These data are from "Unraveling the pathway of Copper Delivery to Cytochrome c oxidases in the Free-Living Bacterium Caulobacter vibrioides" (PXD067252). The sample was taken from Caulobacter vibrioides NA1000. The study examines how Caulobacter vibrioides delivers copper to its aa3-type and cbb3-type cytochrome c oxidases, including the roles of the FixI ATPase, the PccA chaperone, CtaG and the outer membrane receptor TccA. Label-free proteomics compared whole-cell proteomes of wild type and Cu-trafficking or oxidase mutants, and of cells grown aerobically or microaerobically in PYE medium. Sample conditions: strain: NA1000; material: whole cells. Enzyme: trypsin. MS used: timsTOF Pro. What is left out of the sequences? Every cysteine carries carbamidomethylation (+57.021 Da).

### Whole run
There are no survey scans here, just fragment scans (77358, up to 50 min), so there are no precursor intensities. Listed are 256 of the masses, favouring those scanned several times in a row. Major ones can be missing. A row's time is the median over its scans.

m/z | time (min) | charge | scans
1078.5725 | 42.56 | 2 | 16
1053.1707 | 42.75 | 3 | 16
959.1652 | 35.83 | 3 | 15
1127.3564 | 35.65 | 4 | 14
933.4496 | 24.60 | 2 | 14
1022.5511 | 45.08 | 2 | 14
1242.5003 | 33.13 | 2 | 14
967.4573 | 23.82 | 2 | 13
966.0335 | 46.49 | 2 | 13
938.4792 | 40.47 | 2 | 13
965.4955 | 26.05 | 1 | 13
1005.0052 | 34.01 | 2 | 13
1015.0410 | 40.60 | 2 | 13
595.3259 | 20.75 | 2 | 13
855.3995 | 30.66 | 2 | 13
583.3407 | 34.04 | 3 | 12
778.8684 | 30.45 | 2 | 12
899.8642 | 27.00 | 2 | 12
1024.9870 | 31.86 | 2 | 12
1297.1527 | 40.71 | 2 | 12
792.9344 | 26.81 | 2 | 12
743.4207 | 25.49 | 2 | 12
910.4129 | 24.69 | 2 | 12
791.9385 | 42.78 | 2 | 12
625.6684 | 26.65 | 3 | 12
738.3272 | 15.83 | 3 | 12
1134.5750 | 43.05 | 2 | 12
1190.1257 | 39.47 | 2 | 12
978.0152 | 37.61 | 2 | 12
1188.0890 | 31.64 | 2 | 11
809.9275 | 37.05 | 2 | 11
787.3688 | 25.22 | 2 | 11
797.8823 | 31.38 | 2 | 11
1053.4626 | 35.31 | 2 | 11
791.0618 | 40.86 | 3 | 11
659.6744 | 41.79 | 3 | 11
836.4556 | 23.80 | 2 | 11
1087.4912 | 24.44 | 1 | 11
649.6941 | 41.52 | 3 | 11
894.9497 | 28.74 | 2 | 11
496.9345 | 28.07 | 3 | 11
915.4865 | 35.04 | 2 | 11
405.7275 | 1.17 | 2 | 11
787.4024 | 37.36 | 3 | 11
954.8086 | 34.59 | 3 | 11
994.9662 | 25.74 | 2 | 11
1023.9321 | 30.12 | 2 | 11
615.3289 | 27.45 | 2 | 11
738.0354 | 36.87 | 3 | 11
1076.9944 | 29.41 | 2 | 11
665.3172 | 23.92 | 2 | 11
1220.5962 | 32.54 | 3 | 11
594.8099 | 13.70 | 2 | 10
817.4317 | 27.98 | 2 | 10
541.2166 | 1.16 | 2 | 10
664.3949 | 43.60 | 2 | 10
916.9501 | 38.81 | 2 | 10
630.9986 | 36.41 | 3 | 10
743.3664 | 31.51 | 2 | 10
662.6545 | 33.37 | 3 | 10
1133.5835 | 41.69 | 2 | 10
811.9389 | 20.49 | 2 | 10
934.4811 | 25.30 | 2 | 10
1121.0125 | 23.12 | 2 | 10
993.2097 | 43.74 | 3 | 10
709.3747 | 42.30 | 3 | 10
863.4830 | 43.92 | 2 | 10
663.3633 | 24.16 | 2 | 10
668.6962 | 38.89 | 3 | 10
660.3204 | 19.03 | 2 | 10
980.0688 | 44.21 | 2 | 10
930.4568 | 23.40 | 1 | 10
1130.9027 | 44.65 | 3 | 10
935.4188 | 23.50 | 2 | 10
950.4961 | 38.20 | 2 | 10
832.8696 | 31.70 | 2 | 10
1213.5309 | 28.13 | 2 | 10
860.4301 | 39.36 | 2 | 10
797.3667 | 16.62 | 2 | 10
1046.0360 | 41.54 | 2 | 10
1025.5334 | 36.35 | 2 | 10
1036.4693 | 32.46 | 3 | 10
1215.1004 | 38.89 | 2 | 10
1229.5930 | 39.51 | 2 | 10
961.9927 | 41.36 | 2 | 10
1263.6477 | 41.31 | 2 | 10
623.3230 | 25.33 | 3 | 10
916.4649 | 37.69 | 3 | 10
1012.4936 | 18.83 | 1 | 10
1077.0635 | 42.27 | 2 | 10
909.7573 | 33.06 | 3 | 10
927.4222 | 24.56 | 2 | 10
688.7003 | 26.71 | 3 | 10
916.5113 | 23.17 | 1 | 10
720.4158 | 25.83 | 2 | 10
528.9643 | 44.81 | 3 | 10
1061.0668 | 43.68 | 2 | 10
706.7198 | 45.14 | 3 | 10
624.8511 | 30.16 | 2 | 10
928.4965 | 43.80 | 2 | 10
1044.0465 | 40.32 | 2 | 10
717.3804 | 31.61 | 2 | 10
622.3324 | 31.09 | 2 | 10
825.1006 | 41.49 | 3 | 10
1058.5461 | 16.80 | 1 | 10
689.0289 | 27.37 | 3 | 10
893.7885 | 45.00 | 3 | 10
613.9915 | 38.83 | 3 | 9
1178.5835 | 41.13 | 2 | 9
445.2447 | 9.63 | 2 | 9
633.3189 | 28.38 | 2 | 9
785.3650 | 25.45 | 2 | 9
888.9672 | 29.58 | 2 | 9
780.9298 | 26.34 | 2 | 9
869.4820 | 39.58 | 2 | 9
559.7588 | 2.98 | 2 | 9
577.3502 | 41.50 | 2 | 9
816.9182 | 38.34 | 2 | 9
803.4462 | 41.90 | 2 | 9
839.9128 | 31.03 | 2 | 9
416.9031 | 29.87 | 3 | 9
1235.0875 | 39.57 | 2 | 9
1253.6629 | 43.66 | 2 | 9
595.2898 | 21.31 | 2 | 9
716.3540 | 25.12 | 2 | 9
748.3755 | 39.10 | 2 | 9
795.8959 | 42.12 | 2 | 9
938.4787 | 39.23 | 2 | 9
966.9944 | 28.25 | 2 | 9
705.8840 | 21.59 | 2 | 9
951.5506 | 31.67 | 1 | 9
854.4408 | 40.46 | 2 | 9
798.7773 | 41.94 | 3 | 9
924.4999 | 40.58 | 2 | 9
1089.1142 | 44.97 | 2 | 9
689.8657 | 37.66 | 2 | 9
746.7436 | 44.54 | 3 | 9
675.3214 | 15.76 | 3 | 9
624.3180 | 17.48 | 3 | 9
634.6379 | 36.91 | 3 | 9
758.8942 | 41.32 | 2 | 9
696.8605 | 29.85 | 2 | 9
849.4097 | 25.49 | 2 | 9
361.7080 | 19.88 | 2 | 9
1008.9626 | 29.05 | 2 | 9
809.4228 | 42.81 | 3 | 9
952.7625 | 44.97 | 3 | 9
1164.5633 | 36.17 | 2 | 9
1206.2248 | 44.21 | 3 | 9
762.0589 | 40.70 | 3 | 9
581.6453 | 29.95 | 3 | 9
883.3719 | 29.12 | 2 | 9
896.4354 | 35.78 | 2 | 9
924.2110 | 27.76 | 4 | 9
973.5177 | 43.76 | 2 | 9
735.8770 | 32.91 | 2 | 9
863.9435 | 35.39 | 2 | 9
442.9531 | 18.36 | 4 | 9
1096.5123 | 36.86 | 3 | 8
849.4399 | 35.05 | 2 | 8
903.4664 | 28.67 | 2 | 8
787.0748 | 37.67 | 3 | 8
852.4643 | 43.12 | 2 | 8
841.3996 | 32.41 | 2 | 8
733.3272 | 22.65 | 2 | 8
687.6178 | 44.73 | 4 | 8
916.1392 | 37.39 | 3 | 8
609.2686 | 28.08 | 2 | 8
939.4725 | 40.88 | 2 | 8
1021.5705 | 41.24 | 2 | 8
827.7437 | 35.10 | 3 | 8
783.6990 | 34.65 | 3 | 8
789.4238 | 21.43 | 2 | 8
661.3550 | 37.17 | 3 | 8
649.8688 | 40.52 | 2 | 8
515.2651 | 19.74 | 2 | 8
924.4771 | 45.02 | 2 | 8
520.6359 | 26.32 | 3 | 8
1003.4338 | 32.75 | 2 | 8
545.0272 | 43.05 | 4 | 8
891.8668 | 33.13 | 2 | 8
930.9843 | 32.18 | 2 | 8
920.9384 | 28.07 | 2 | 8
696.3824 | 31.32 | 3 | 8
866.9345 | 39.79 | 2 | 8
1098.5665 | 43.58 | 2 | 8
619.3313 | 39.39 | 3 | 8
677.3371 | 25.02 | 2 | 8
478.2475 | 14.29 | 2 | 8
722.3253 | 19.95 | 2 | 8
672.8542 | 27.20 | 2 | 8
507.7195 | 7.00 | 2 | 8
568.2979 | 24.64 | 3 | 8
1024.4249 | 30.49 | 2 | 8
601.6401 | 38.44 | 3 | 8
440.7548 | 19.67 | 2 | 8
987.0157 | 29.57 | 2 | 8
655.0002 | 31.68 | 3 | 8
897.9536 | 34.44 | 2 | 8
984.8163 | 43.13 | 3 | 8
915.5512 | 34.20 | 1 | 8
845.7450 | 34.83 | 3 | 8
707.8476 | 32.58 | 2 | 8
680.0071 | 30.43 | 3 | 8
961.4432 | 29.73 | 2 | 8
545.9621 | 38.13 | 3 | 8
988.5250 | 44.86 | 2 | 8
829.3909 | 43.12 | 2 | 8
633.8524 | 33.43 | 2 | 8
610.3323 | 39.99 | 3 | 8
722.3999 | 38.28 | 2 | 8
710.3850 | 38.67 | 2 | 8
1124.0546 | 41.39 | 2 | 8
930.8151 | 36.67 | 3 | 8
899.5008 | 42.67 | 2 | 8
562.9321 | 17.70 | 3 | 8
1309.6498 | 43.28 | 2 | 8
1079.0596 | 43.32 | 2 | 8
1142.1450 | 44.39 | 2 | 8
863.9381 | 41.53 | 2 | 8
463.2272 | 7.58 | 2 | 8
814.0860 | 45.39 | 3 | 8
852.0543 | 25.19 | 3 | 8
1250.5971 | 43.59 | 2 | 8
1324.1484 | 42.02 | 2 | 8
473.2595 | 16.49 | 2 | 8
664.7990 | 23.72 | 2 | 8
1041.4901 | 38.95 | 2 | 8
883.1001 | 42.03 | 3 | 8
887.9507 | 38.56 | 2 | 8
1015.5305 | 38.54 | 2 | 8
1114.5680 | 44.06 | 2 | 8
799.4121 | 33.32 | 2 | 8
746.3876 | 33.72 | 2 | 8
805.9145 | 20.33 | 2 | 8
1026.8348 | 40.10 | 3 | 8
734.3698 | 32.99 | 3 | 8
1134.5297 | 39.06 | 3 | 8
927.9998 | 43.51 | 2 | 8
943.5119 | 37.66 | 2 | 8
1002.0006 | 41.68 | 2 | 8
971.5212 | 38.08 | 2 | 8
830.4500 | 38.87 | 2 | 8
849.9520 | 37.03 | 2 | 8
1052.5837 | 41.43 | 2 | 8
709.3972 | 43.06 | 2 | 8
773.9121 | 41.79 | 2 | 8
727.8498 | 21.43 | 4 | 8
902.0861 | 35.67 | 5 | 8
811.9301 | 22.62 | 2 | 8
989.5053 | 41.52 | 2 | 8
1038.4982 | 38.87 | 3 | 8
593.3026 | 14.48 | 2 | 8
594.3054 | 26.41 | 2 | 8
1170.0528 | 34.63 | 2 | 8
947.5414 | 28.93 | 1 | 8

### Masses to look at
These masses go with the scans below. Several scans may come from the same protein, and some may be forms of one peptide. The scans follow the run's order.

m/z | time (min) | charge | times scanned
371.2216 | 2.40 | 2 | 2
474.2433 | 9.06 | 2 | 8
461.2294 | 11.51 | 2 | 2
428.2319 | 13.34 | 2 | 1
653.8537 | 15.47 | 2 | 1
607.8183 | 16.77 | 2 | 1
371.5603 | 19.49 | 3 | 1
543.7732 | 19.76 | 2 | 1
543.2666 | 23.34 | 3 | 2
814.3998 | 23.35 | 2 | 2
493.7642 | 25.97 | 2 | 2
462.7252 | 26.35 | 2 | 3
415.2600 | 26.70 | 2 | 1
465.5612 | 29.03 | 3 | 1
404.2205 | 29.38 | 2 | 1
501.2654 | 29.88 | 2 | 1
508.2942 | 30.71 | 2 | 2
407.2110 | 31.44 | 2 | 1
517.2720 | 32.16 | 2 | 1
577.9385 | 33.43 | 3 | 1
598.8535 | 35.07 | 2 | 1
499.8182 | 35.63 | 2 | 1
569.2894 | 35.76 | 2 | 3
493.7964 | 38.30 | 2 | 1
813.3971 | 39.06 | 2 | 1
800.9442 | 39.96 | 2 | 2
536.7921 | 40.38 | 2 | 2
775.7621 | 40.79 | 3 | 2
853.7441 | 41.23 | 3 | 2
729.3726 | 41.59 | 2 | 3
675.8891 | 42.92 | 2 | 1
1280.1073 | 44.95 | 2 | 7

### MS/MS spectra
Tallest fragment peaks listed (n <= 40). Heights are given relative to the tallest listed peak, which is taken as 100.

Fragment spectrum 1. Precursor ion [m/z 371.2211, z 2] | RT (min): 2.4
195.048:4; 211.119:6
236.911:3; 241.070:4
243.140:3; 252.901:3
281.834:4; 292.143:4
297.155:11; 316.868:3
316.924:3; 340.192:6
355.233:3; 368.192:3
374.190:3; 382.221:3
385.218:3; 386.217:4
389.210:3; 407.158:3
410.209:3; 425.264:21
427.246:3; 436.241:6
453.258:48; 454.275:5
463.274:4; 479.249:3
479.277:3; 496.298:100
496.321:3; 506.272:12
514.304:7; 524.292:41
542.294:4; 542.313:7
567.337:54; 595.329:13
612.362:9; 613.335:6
Proposed peptides:
1. ARPGAAAK [99%]
Protein: Nucleoside-diphosphate-sugar epimerase (CCNA_02942, A0A0H3CAD1)
Assigned peaks:
b2-NH3 211.119
internal PGAA 297.155
internal PGAAA 368.192
b4 382.221
a5 425.264
b5 453.258
a6 496.298
y6 514.304
b6 524.292
a7 567.337
b7 595.329

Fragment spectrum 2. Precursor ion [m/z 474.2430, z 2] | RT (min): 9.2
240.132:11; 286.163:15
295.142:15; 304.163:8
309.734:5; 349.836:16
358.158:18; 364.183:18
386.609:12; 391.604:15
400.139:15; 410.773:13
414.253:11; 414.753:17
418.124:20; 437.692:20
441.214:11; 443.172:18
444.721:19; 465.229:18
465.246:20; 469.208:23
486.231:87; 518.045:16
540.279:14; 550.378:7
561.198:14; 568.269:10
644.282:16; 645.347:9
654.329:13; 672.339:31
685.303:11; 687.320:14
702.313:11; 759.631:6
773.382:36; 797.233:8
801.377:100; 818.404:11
Proposed peptides: no confident match

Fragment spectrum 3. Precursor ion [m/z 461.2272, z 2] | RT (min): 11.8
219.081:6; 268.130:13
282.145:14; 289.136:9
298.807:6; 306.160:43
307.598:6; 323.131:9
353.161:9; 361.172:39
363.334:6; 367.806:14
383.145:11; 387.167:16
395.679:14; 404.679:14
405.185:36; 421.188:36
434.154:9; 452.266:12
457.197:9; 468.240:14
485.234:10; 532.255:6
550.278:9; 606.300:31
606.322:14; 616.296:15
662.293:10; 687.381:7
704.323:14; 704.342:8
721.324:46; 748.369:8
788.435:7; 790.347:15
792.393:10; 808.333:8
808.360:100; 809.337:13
Proposed peptides:
1. LSDGKDMR [99%]
Protein: Vegetatible incompatibility protein HET-E-1 (CCNA_00326, A0A0H3C517)
Assigned peaks:
y2-NH3 289.136
y2 306.160
y6^2 361.172
y7-H2O^2 395.679
y7^2 404.679
y3 421.188
y4-NH3 532.255
y5 606.300
b6 616.296
y6 721.324
y7-H2O 790.347
y7 808.360

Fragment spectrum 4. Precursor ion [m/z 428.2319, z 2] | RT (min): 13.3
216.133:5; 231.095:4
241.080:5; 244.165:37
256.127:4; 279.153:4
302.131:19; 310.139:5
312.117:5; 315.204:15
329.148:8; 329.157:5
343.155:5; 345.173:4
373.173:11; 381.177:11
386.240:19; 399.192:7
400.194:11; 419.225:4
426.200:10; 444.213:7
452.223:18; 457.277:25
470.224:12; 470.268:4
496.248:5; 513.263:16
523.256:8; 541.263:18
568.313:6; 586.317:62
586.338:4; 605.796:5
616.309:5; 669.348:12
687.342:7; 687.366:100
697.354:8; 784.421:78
Proposed peptides:
1. APTEAAAPK [99%]
Protein: Nucleoside-diphosphate-sugar epimerase (CCNA_02942, A0A0H3CAD1)
Assigned peaks:
internal TE 231.095
y2 244.165
y3 315.204
internal TEAA 373.173
b4-H2O 381.177
y4 386.240
b4 399.192
prec-H2O^2 419.225
y5 457.277
b5 470.224
a6 513.263
b6-H2O 523.256
b6 541.263
y6-H2O 568.313
y6 586.317
y7-H2O 669.348
y7 687.366
y8 784.421

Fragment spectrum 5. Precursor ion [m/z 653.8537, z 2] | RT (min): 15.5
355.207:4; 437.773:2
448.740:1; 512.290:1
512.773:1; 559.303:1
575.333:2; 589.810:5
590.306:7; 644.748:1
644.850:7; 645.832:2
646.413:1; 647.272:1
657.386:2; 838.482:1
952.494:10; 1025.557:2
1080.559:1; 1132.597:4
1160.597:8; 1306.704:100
Proposed peptides:
1. ARPLHVYDAHK [90%]
Protein: Phenylalanine--tRNA ligase beta subunit (pheT, Q9A9E5)
Assigned peaks:
y3 355.207
b5 575.333
prec-H2O^2 644.850
b6-NH3 657.386
b8 952.494
a10 1132.597
b10 1160.597
prec 1306.704

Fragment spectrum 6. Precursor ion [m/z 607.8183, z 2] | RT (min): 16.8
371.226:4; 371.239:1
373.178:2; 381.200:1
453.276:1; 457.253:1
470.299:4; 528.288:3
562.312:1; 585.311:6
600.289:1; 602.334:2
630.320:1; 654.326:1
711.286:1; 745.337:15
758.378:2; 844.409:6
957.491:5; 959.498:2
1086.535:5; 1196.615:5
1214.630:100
Proposed peptides:
1. KEIVCGAPNAR [99%]
Protein: Phenylalanine--tRNA ligase beta subunit (pheT, Q9A9E5)
Assigned peaks:
b3 371.226
y7^2 373.178
b4-NH3 453.276
y4 457.253
b4 470.299
y5 528.288
y6 585.311
a5 602.334
b5 630.320
y7 745.337
b7 758.378
y8 844.409
y9 957.491
y10 1086.535
prec 1214.630

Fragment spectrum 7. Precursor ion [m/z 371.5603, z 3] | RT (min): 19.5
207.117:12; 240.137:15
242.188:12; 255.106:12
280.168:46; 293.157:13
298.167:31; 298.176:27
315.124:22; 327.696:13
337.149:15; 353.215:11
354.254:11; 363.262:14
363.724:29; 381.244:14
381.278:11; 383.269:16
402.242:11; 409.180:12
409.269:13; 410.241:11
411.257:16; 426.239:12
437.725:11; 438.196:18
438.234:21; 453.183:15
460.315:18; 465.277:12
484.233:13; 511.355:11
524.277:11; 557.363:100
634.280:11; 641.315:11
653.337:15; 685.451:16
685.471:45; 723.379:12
Proposed peptides:
1. IADQKPTVLK [90%]
Protein: Vegetatible incompatibility protein HET-E-1 (CCNA_00326, A0A0H3C517)
Assigned peaks:
y2-H2O 242.188
y4 460.315
y5 557.363
y6 685.451

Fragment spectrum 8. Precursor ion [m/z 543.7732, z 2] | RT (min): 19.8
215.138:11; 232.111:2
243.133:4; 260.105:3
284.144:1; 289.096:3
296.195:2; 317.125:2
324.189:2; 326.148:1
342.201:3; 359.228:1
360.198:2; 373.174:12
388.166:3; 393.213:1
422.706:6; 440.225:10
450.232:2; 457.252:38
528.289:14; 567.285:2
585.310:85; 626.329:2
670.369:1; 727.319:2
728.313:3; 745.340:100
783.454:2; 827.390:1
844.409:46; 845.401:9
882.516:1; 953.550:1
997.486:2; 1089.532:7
Against scan 6, this peptide measures about 128.09 Da lighter. Recurring here: scan 6's y4, y5, y6, y7, y7^2 and y8. Shifted by that mass: that scan's b3 to 243.133 (b2 here), b4 to 342.201 (b3 here).
Proposed peptides:
1. EIVCGAPNAR [99%]
Protein: Phenylalanine--tRNA ligase beta subunit (pheT, Q9A9E5)
Assigned peaks:
a2 215.138
internal VC-CO 232.111
b2 243.133
internal VC 260.105
internal CGA 289.096
internal VCG 317.125
b3-H2O 324.189
b3 342.201
y3 360.198
y7^2 373.174
internal VCGA 388.166
y8^2 422.706
y4-NH3 440.225
y4 457.252
y5 528.289
y6 585.310
y7-NH3 728.313
y7 745.340
y8-NH3 827.390
y8 844.409

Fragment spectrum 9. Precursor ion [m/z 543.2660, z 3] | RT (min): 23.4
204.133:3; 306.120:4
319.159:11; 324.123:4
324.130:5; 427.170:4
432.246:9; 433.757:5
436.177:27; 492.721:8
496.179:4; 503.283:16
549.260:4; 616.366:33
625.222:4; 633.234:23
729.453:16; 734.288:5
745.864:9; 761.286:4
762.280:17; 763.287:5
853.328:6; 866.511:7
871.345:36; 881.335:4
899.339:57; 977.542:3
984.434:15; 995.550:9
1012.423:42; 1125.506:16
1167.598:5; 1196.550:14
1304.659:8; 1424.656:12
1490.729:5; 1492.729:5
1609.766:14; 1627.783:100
Proposed peptides:
1. HGEHGDEHLIALDGK [99%]
Protein: Phenylalanine--tRNA ligase beta subunit (pheT, Q9A9E5)
Assigned peaks:
y2 204.133
b3-H2O 306.120
y3 319.159
b3 324.130
y4 432.246
y8^2 433.757
y5 503.283
y6 616.366
b6 633.234
y7 729.453
a7 734.288
y14^2 745.864
b7 762.280
b7 isotope 763.287
y8 866.511
a8 871.345
b8-H2O 881.335
b8 899.339
y9-H2O 977.542
a9 984.434
y9 995.550
b9 1012.423
b10 1125.506
y11 1167.598
b11 1196.550
y12 1304.659
b13 1424.656
y14 1490.729
prec 1627.783

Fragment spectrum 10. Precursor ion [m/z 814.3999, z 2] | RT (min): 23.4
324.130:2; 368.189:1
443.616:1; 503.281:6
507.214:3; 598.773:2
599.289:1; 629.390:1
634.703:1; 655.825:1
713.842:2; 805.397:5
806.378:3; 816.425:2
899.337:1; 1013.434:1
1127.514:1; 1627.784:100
The same neutral mass as scan 9, at another charge and at about the same time. Shared peaks include scan 9's b3, b8 and y5.
Proposed peptides:
1. HGEHGDEHLIALDGK [90%]
Protein: Phenylalanine--tRNA ligase beta subunit (pheT, Q9A9E5)
Assigned peaks:
b3 324.130
y5 503.281
b11^2 598.773
prec-H2O^2 805.397
b8 899.337
prec 1627.784

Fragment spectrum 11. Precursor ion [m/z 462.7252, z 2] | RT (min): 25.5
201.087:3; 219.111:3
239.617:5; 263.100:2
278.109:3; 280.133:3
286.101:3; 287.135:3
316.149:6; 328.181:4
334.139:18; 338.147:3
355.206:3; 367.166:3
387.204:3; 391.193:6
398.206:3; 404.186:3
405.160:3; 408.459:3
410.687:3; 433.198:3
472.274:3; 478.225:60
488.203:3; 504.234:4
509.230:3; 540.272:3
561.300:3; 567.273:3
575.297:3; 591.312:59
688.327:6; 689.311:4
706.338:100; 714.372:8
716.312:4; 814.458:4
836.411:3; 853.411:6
Proposed peptides:
1. AFDLSSER [99%]
Protein: Nucleoside-diphosphate-sugar epimerase (CCNA_02942, A0A0H3CAD1)
Assigned peaks:
b2 219.111
y4^2 239.617
y2-NH3 287.135
internal DLS 316.149
b3 334.139
y3 391.193
y4 478.225
y5 591.312
y6-H2O 688.327
y6-NH3 689.311
y6 706.338
y7 853.411

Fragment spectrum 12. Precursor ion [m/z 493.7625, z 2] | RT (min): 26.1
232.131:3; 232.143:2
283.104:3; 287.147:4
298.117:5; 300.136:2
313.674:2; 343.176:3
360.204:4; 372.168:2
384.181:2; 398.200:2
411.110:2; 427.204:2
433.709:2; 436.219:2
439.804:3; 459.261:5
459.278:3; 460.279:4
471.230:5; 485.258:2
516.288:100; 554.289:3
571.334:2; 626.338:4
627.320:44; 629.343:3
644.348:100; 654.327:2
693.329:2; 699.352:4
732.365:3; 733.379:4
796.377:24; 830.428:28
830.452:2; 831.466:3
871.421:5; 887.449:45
Proposed peptides:
1. VGWQGNIGR [99%]
Protein: Nucleoside-diphosphate-sugar epimerase (CCNA_02942, A0A0H3CAD1)
Assigned peaks:
y2 232.143
b3 343.176
internal GWQ 372.168
b4 471.230
y5 516.288
y6-NH3 627.320
y6 644.348
y7 830.428
y8 887.449

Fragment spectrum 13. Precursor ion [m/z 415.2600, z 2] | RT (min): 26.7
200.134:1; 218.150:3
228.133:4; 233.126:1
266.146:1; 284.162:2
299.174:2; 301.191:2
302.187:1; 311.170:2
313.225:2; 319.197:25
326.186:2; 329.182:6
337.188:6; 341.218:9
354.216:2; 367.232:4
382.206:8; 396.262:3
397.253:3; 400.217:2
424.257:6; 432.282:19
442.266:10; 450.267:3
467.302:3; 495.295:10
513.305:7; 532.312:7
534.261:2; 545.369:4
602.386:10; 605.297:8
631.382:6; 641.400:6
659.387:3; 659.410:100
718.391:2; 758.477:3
Proposed peptides:
1. AVGGILTAK [99%]
Protein: Phenylalanine--tRNA ligase beta subunit (pheT, Q9A9E5)
Assigned peaks:
y2 218.150
b3 228.133
y3-H2O 301.191
y3 319.197
internal GGIL 341.218
y4 432.282
y5 545.369
y6 602.386
y7-H2O 641.400
y7 659.410
y8 758.477

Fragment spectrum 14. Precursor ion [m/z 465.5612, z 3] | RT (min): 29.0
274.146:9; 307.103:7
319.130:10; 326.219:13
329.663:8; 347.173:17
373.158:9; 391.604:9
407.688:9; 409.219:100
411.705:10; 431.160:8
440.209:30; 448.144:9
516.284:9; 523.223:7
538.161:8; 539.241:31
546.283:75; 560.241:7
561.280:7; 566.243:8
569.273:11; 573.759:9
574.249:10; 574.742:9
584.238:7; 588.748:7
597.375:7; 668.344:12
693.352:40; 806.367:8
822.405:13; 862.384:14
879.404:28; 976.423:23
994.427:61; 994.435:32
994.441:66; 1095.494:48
Proposed peptides:
1. VLSTN(+0.98)GEFHSFR [98%]
Protein: Cysteine desulfhydrase/selenocysteine lyase (CCNA_02979, A0A0H3CDL2)
Assigned peaks:
y5^2 347.173
y3 409.219
y6^2 411.705
y7^2 440.209
y9-H2O^2 539.241
y4 546.283
y5 693.352
y6 822.405
y7-NH3 862.384
y7 879.404
y8-H2O 976.423
y8 994.441
y9 1095.494

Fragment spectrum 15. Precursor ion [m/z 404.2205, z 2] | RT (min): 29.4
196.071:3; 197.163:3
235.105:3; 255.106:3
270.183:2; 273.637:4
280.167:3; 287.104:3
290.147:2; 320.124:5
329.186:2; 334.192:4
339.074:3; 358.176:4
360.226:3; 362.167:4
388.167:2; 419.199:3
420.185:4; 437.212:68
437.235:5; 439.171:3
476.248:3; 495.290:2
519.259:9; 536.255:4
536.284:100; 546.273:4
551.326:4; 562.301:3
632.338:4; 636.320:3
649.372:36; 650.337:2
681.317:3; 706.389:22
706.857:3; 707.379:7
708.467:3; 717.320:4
Proposed peptides:
1. TGLVFDR [99%]
Protein: Cysteine desulfhydrase/selenocysteine lyase (CCNA_02979, A0A0H3CDL2)
Assigned peaks:
internal GLV 270.183
y2 290.147
y3-NH3 420.185
y3 437.212
y4-NH3 519.259
y4 536.284
y5-NH3 632.338
y5 649.372
y6 706.389

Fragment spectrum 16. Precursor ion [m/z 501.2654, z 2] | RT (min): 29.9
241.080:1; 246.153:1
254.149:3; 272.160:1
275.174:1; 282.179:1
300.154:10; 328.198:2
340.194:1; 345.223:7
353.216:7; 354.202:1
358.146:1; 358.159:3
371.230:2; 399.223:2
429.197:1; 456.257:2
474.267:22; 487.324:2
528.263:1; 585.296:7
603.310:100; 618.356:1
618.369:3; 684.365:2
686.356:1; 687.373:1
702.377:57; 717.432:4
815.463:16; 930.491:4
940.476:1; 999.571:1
Proposed peptides:
1. ADLVEEVAR [99%]
Protein: Phenylalanine--tRNA ligase beta subunit (pheT, Q9A9E5)
Assigned peaks:
y2 246.153
a3 272.160
b3 300.154
y3-NH3 328.198
y3 345.223
internal VEE 358.159
a4 371.230
b4 399.223
internal EEVA 429.197
y4-H2O 456.257
y4 474.267
b5 528.263
y5-H2O 585.296
y5 603.310
y6-H2O 684.365
y6 702.377
y7 815.463
y8 930.491

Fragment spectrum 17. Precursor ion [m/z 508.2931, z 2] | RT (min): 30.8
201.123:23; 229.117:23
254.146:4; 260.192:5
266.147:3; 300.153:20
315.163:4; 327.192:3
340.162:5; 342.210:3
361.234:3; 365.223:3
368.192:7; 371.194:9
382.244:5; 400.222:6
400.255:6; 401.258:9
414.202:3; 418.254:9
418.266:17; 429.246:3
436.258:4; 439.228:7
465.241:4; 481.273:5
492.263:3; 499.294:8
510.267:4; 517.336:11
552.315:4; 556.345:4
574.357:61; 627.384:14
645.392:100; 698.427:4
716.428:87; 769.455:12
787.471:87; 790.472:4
Proposed peptides:
1. DLAAAGVGTLK [99%]
Protein: Phenylalanine--tRNA ligase beta subunit (pheT, Q9A9E5)
Assigned peaks:
a2 201.123
b2 229.117
y2 260.192
b3 300.153
internal GVGT 315.163
b4 371.194
y4-H2O 400.255
y4 418.266
prec-H2O^2 499.294
y5 517.336
y6-H2O 556.345
y6 574.357
y7-H2O 627.384
y7 645.392
y8-H2O 698.427
y8 716.428
y9-H2O 769.455
y9 787.471

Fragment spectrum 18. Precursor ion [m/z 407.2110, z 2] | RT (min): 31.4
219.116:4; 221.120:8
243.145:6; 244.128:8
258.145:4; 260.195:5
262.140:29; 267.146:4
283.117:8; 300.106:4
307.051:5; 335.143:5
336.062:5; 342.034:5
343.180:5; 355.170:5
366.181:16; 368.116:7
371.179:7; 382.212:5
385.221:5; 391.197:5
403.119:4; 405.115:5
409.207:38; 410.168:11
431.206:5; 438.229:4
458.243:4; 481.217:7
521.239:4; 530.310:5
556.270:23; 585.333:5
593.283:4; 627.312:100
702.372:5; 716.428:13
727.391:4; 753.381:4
Proposed peptides:
1. SVAFFDK [98%]
Protein: Vegetatible incompatibility protein HET-E-1 (CCNA_00326, A0A0H3C517)
Assigned peaks:
y2-H2O 244.128
b3 258.145
y2 262.140
internal AFF 366.181
y3-H2O 391.197
y3 409.207
internal FFD 410.168
y5 627.312

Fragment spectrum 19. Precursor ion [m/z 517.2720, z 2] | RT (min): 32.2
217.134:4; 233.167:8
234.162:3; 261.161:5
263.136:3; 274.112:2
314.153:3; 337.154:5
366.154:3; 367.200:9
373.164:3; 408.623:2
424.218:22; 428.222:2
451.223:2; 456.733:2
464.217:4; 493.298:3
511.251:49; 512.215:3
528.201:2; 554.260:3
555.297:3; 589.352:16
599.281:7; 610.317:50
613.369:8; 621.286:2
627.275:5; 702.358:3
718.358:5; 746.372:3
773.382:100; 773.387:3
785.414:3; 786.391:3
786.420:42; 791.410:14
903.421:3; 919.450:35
Proposed peptides:
1. LFYVSGGYK [99%]
Protein: Cysteine desulfhydrase/selenocysteine lyase (CCNA_02979, A0A0H3CDL2)
Assigned peaks:
a2 233.167
b2 261.161
y3 367.200
b3 424.218
y5 511.251
b5 610.317
y7 773.382
y8-NH3 903.421

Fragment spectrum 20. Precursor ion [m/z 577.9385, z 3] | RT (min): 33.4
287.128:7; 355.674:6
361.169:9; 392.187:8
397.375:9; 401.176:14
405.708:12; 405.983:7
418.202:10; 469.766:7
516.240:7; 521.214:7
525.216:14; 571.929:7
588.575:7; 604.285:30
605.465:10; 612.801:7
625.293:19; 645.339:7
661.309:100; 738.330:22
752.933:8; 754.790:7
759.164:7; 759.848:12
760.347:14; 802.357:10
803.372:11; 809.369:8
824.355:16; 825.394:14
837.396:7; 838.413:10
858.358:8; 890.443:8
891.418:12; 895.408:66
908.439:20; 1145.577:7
Proposed peptides:
1. NVGGHSWVAYGWNER [99%]
Protein: Uncharacterized protein (CCNA_02217, A0A0H3CBH3)
Assigned peaks:
y3-NH3 401.176
y3 418.202
internal YGWN 521.214
prec-H2O^3 571.929
y4 604.285
y10-H2O^2 625.293
y5 661.309
b7 738.330
y13^2 759.848
y13^2 isotope 760.347
y14^2 809.369
y6 824.355
b8 837.396
b9-H2O 890.443
b9-NH3 891.418
y7 895.408
b9 908.439

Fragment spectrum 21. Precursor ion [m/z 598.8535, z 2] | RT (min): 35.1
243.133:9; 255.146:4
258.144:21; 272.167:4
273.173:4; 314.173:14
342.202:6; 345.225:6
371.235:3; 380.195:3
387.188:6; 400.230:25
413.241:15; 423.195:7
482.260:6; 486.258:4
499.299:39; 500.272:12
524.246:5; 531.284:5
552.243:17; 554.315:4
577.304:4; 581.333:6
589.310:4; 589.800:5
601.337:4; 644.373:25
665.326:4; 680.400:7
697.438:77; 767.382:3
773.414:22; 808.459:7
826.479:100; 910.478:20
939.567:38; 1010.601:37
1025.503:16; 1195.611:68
Proposed peptides:
1. SVAIEVVVQPR [99%]
Protein: Phenylalanine--tRNA ligase beta subunit (pheT, Q9A9E5)
Assigned peaks:
internal IE 243.133
y2-NH3 255.146
b3 258.144
internal AIE 314.173
internal IEV 342.202
b4 371.235
y3 400.230
internal VAIE 413.241
b5-H2O 482.260
y4 499.299
b5 500.272
b6-H2O 581.333
b7-H2O 680.400
y6 697.438
y7-H2O 808.459
y7 826.479
y8 939.567
y9 1010.601

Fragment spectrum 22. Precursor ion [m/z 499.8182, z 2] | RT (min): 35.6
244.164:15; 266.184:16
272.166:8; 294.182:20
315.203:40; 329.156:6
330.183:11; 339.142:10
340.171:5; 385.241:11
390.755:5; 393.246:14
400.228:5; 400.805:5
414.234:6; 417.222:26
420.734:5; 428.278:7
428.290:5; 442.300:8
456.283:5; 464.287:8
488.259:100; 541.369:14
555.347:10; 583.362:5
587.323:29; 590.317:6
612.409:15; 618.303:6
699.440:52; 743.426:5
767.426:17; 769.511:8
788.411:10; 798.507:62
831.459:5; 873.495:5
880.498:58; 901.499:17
Proposed peptides:
1. TVVSAILAPK [99%]
Protein: Phenylalanine--tRNA ligase beta subunit (pheT, Q9A9E5)
Assigned peaks:
y2 244.164
y3 315.203
internal SAIL 385.241
y8-H2O^2 390.755
y4 428.290
y5 541.369
y6 612.409
y7 699.440
y8 798.507

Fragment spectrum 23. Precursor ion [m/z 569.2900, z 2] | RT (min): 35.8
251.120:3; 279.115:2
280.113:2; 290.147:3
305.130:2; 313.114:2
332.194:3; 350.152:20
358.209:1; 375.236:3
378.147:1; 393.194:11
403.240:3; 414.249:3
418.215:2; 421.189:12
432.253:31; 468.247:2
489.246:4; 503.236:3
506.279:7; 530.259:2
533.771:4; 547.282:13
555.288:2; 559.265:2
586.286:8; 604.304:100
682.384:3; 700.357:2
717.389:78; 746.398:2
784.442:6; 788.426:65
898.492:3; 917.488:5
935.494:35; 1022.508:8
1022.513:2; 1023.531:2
Proposed peptides:
1. AMFALGDGTVR [99%]
Protein: Vegetatible incompatibility protein HET-E-1 (CCNA_00326, A0A0H3C517)
Assigned peaks:
internal MF-CO 251.120
internal MF 279.115
internal FAL 332.194
b3 350.152
y3-NH3 358.209
y3 375.236
a4 393.194
y4-H2O 414.249
b4 421.189
y4 432.253
y9^2 468.247
y5-NH3 530.259
y10^2 533.771
y5 547.282
y6-H2O 586.286
y6 604.304
y7-NH3 700.357
y7 717.389
y8 788.426
y9-H2O 917.488
y9 935.494

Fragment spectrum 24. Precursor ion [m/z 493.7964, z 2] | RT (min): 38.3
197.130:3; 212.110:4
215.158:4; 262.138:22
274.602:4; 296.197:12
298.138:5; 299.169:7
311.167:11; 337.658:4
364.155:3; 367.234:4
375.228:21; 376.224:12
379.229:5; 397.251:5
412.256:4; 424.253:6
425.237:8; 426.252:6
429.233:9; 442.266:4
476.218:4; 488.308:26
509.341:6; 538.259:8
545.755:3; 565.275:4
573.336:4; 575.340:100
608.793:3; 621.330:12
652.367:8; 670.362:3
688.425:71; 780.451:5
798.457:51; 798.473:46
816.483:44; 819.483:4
Proposed peptides:
1. GLQLSLLDK [99%]
Protein: Cysteine desulfhydrase/selenocysteine lyase (CCNA_02979, A0A0H3CDL2)
Assigned peaks:
y2 262.138
b3 299.169
y3 375.228
b4 412.256
internal SLLD 429.233
internal LQLS 442.266
y4 488.308
y5 575.340
y6 688.425
y7-H2O 798.473
y7 816.483

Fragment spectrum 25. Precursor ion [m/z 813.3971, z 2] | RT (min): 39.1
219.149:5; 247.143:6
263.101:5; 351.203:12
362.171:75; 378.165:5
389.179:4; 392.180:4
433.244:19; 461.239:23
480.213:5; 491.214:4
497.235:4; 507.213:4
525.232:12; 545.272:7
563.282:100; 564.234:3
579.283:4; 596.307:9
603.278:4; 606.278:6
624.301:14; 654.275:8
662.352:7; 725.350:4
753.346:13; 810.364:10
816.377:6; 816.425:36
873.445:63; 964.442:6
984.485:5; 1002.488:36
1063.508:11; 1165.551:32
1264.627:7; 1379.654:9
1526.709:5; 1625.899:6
Proposed peptides:
1. VFDVYEGPGVPDGFK [99%]
Protein: Phenylalanine--tRNA ligase beta subunit (pheT, Q9A9E5)
Assigned peaks:
a2 219.149
b2 247.143
internal FD 263.101
y3 351.203
b3 362.171
internal DVY 378.165
internal VYE 392.180
a4 433.244
b4 461.239
internal FDVY 525.232
y5-H2O 545.272
y5 563.282
a5 596.307
b5 624.301
y6 662.352
a6 725.350
b6 753.346
b7 810.364
y8 816.425
y9 873.445
b9 964.442
y10-H2O 984.485
y10 1002.488
b10 1063.508
y11 1165.551
y12 1264.627
y13 1379.654
y14 1526.709

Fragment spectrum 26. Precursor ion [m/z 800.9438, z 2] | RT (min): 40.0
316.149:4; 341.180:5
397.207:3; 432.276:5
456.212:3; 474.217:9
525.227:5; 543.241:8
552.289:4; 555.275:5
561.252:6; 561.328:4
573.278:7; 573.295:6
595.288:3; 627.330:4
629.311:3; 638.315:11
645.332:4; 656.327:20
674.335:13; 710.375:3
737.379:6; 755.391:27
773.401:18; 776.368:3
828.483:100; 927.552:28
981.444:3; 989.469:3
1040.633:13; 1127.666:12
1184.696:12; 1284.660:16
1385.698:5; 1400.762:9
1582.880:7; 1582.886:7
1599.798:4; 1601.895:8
Proposed peptides:
1. TVDTGSLVPGIELATK [99%]
Protein: Phenylalanine--tRNA ligase beta subunit (pheT, Q9A9E5)
Assigned peaks:
b3 316.149
internal PGIE 397.207
y4 432.276
b5-H2O 456.212
b5 474.217
b6-H2O 543.241
b6 561.252
y5 561.328
b7-H2O 656.327
b7 674.335
b8-H2O 755.391
b8 773.401
y8 828.483
y9 927.552
y10 1040.633
y11 1127.666
y12 1184.696
y14 1400.762

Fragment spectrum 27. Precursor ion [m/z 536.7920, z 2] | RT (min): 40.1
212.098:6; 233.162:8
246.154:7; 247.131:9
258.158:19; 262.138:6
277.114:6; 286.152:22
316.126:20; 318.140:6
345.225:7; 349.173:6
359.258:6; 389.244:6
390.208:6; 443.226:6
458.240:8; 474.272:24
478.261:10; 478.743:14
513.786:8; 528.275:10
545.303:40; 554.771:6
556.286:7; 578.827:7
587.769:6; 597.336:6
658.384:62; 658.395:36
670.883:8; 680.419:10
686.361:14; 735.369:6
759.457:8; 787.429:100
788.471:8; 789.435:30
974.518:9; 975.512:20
Proposed peptides:
1. VWELADLAR [99%]
Protein: Cysteine desulfhydrase/selenocysteine lyase (CCNA_02979, A0A0H3CDL2)
Assigned peaks:
y2 246.154
a2 258.158
b2 286.152
internal WE 316.126
y4 474.272
y8-H2O^2 478.261
y8-NH3^2 478.743
b4 528.275
y5 545.303
y6 658.384
y7 787.429

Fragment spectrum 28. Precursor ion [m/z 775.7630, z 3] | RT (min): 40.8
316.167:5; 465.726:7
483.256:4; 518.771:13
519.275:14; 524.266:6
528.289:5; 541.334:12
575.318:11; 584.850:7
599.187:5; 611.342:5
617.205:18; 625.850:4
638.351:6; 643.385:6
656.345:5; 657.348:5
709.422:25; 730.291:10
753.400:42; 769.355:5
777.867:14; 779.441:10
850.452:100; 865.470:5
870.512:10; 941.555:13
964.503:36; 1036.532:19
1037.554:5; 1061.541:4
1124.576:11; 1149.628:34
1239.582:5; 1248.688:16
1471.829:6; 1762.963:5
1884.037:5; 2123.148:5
Proposed peptides:
1. IAAGQAGPLGEALVLNPPGAGPQAR [90%]
Protein: Cysteine desulfhydrase/selenocysteine lyase (CCNA_02979, A0A0H3CDL2)
Assigned peaks:
y5 528.289
y7 656.345
y8 753.400
b9 779.441
y9 850.452
y10 964.503
b12 1036.532
b13 1149.628
b14 1248.688
y23-H2O 2123.148

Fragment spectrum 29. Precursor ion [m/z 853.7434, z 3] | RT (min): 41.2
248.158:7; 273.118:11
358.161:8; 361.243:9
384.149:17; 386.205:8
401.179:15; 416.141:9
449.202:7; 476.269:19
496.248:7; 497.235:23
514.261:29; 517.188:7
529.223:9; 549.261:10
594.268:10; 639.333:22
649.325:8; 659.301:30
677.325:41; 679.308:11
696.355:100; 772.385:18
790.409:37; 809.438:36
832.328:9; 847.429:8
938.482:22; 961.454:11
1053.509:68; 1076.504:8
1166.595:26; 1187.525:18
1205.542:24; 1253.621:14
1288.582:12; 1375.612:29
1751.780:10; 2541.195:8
Proposed peptides:
1. QSGQLYLGDNETSIDELGYDITK [99%]
Protein: TonB accessory protein exbD (exbD, A0A0H3C9Q8)
Assigned peaks:
y2 248.158
b3 273.118
internal IDE 358.161
y3 361.243
b4-NH3 384.149
internal SGQL 386.205
b4 401.179
internal GDNE 416.141
internal YLGD 449.202
y4 476.269
b5-H2O 496.248
b5-NH3 497.235
b5 514.261
y5 639.333
a6 649.325
b6 677.325
y6 696.355
b7 790.409
y7 809.438
b8 847.429
y8 938.482
y9 1053.509
b10 1076.504
y10 1166.595
b11-H2O 1187.525
b11 1205.542
y11 1253.621
b12-H2O 1288.582
b13-H2O 1375.612
y16-H2O 1751.780

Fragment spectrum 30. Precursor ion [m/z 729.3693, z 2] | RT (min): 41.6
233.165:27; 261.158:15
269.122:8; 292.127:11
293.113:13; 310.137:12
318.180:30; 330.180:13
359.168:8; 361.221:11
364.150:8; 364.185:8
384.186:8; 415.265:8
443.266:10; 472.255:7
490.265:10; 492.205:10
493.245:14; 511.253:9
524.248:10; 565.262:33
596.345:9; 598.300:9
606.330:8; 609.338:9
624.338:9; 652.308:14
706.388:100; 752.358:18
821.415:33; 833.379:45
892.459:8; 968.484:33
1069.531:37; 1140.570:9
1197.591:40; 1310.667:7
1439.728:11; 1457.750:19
Proposed peptides:
1. FLGATFDPTGLYR [90%]
Protein: Cysteine desulfhydrase/selenocysteine lyase (CCNA_02979, A0A0H3CDL2)
Assigned peaks:
a2 233.165
b2 261.158
b3 318.180
internal TFD 364.150
b5-H2O 472.255
b5 490.265
y5 609.338
y6 706.388
b7 752.358
y7 821.415
y8 968.484
y9 1069.531
y10 1140.570
y11 1197.591
y12 1310.667
prec 1457.750

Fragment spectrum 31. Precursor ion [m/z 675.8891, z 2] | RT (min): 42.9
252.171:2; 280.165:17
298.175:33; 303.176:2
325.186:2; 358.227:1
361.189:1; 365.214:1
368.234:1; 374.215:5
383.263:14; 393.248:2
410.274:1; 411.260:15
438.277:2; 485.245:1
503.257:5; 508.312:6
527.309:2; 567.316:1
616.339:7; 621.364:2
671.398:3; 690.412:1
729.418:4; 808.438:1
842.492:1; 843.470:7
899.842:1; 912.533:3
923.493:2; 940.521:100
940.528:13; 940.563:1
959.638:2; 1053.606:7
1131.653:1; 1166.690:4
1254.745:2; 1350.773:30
Proposed peptides:
1. PSLLPNLIEAAGR [99%]
Protein: Phenylalanine--tRNA ligase beta subunit (pheT, Q9A9E5)
Assigned peaks:
b3-H2O 280.165
b3 298.175
y3 303.176
internal LPN 325.186
y7^2 365.214
y4 374.215
a4 383.263
b4-H2O 393.248
b4 411.260
y5-H2O 485.245
y5 503.257
b5 508.312
y10^2 527.309
internal PNLIE 567.316
y6 616.339
y7 729.418
y8 843.470
y9-NH3 923.493
y9 940.521
y10 1053.606
y11 1166.690
prec 1350.773

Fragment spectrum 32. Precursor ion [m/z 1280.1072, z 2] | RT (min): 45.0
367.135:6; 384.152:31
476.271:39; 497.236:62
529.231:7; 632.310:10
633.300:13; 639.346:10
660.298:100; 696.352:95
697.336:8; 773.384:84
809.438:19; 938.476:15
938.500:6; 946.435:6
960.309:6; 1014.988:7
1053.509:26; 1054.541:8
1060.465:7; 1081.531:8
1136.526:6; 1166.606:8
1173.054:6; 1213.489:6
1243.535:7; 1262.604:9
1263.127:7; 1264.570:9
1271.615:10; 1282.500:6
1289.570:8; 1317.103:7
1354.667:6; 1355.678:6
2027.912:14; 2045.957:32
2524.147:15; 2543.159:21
The same neutral mass as scan 29, at another charge, but 4 min later. Recurring here: that scan's y4, y5, y6, y7, y8, y9 and y10.
Proposed peptides:
1. QSGQLYLGDNETSIDELGYDITK [90%]
Protein: TonB accessory protein exbD (exbD, A0A0H3C9Q8)
Assigned peaks:
b4-NH3 384.152
y4 476.271
b5-NH3 497.236
y5 639.346
b6-NH3 660.298
y6 696.352
b7-NH3 773.384
y7 809.438
y8 938.476
y9 1053.509
y10 1166.606
prec-NH3^2 1271.615
b12-NH3 1289.570
y12 1354.667
y12 isotope 1355.678
y18-H2O 2027.912
y18 2045.957

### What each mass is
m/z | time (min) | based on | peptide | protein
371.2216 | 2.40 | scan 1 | ARPGAAAK | Nucleoside-diphosphate-sugar epimerase (A0A0H3CAD1)
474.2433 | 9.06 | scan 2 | no label | -
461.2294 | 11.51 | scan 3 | LSDGKDMR | Vegetatible incompatibility protein HET-E-1 (A0A0H3C517)
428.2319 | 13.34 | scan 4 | APTEAAAPK | Nucleoside-diphosphate-sugar epimerase (A0A0H3CAD1)
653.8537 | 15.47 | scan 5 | ARPLHVYDAHK | pheT
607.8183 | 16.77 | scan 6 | KEIVCGAPNAR | pheT
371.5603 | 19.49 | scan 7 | IADQKPTVLK | Vegetatible incompatibility protein HET-E-1 (A0A0H3C517)
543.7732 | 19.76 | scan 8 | EIVCGAPNAR | pheT
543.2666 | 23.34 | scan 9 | HGEHGDEHLIALDGK | pheT
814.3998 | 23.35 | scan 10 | HGEHGDEHLIALDGK | pheT
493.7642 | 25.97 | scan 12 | VGWQGNIGR | Nucleoside-diphosphate-sugar epimerase (A0A0H3CAD1)
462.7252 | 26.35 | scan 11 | AFDLSSER | Nucleoside-diphosphate-sugar epimerase (A0A0H3CAD1)
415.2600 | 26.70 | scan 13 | AVGGILTAK | pheT
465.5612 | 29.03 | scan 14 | VLSTN(+0.98)GEFHSFR | Cysteine desulfhydrase/selenocysteine lyase (A0A0H3CDL2)
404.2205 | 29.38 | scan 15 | TGLVFDR | Cysteine desulfhydrase/selenocysteine lyase (A0A0H3CDL2)
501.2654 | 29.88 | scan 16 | ADLVEEVAR | pheT
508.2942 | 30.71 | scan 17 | DLAAAGVGTLK | pheT
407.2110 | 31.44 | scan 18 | SVAFFDK | Vegetatible incompatibility protein HET-E-1 (A0A0H3C517)
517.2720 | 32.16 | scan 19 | LFYVSGGYK | Cysteine desulfhydrase/selenocysteine lyase (A0A0H3CDL2)
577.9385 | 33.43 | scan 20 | NVGGHSWVAYGWNER | Uncharacterized protein (A0A0H3CBH3)
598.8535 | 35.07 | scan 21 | SVAIEVVVQPR | pheT
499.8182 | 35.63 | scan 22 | TVVSAILAPK | pheT
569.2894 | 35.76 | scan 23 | AMFALGDGTVR | Vegetatible incompatibility protein HET-E-1 (A0A0H3C517)
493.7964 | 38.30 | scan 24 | GLQLSLLDK | Cysteine desulfhydrase/selenocysteine lyase (A0A0H3CDL2)
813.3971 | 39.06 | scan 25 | VFDVYEGPGVPDGFK | pheT
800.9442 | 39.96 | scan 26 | TVDTGSLVPGIELATK | pheT
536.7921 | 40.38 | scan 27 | VWELADLAR | Cysteine desulfhydrase/selenocysteine lyase (A0A0H3CDL2)
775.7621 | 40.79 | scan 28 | IAAGQAGPLGEALVLNPPGAGPQAR | Cysteine desulfhydrase/selenocysteine lyase (A0A0H3CDL2)
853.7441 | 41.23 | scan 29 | QSGQLYLGDNETSIDELGYDITK | exbD
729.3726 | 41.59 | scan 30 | FLGATFDPTGLYR | Cysteine desulfhydrase/selenocysteine lyase (A0A0H3CDL2)
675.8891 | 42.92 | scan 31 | PSLLPNLIEAAGR | pheT
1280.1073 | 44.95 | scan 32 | QSGQLYLGDNETSIDELGYDITK | exbD

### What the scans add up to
- Scans 1, 4, 11 and 12: 4 peptides of Nucleoside-diphosphate-sugar epimerase (CCNA_02942, A0A0H3CAD1). These scans cover residues 50-58, 187-194 and 362-378 of its 389 residues.
- Scans 3, 7, 18 and 23: 4 peptides of Vegetatible incompatibility protein HET-E-1 (CCNA_00326, A0A0H3C517). These scans cover residues 20-30, 162-171, 202-209 and 219-225 of its 343 residues.
- Scans 5, 6, 8, 9, 10, 13, 16, 17, 21, 22, 25, 26 and 31: 12 peptides of Phenylalanine--tRNA ligase beta subunit (pheT, Q9A9E5). These scans cover residues 74-84, 177-187, 258-268, 281-295, 367-382, 460-468, 486-494, 549-561, 589-598 and 745-770 of its 799 residues.
- Scans 14, 15, 19, 24, 27, 28 and 30: 7 peptides of Cysteine desulfhydrase/selenocysteine lyase (CCNA_02979, A0A0H3CDL2). These scans cover residues 112-123, 172-187, 215-223, 272-284 and 308-341 of its 394 residues.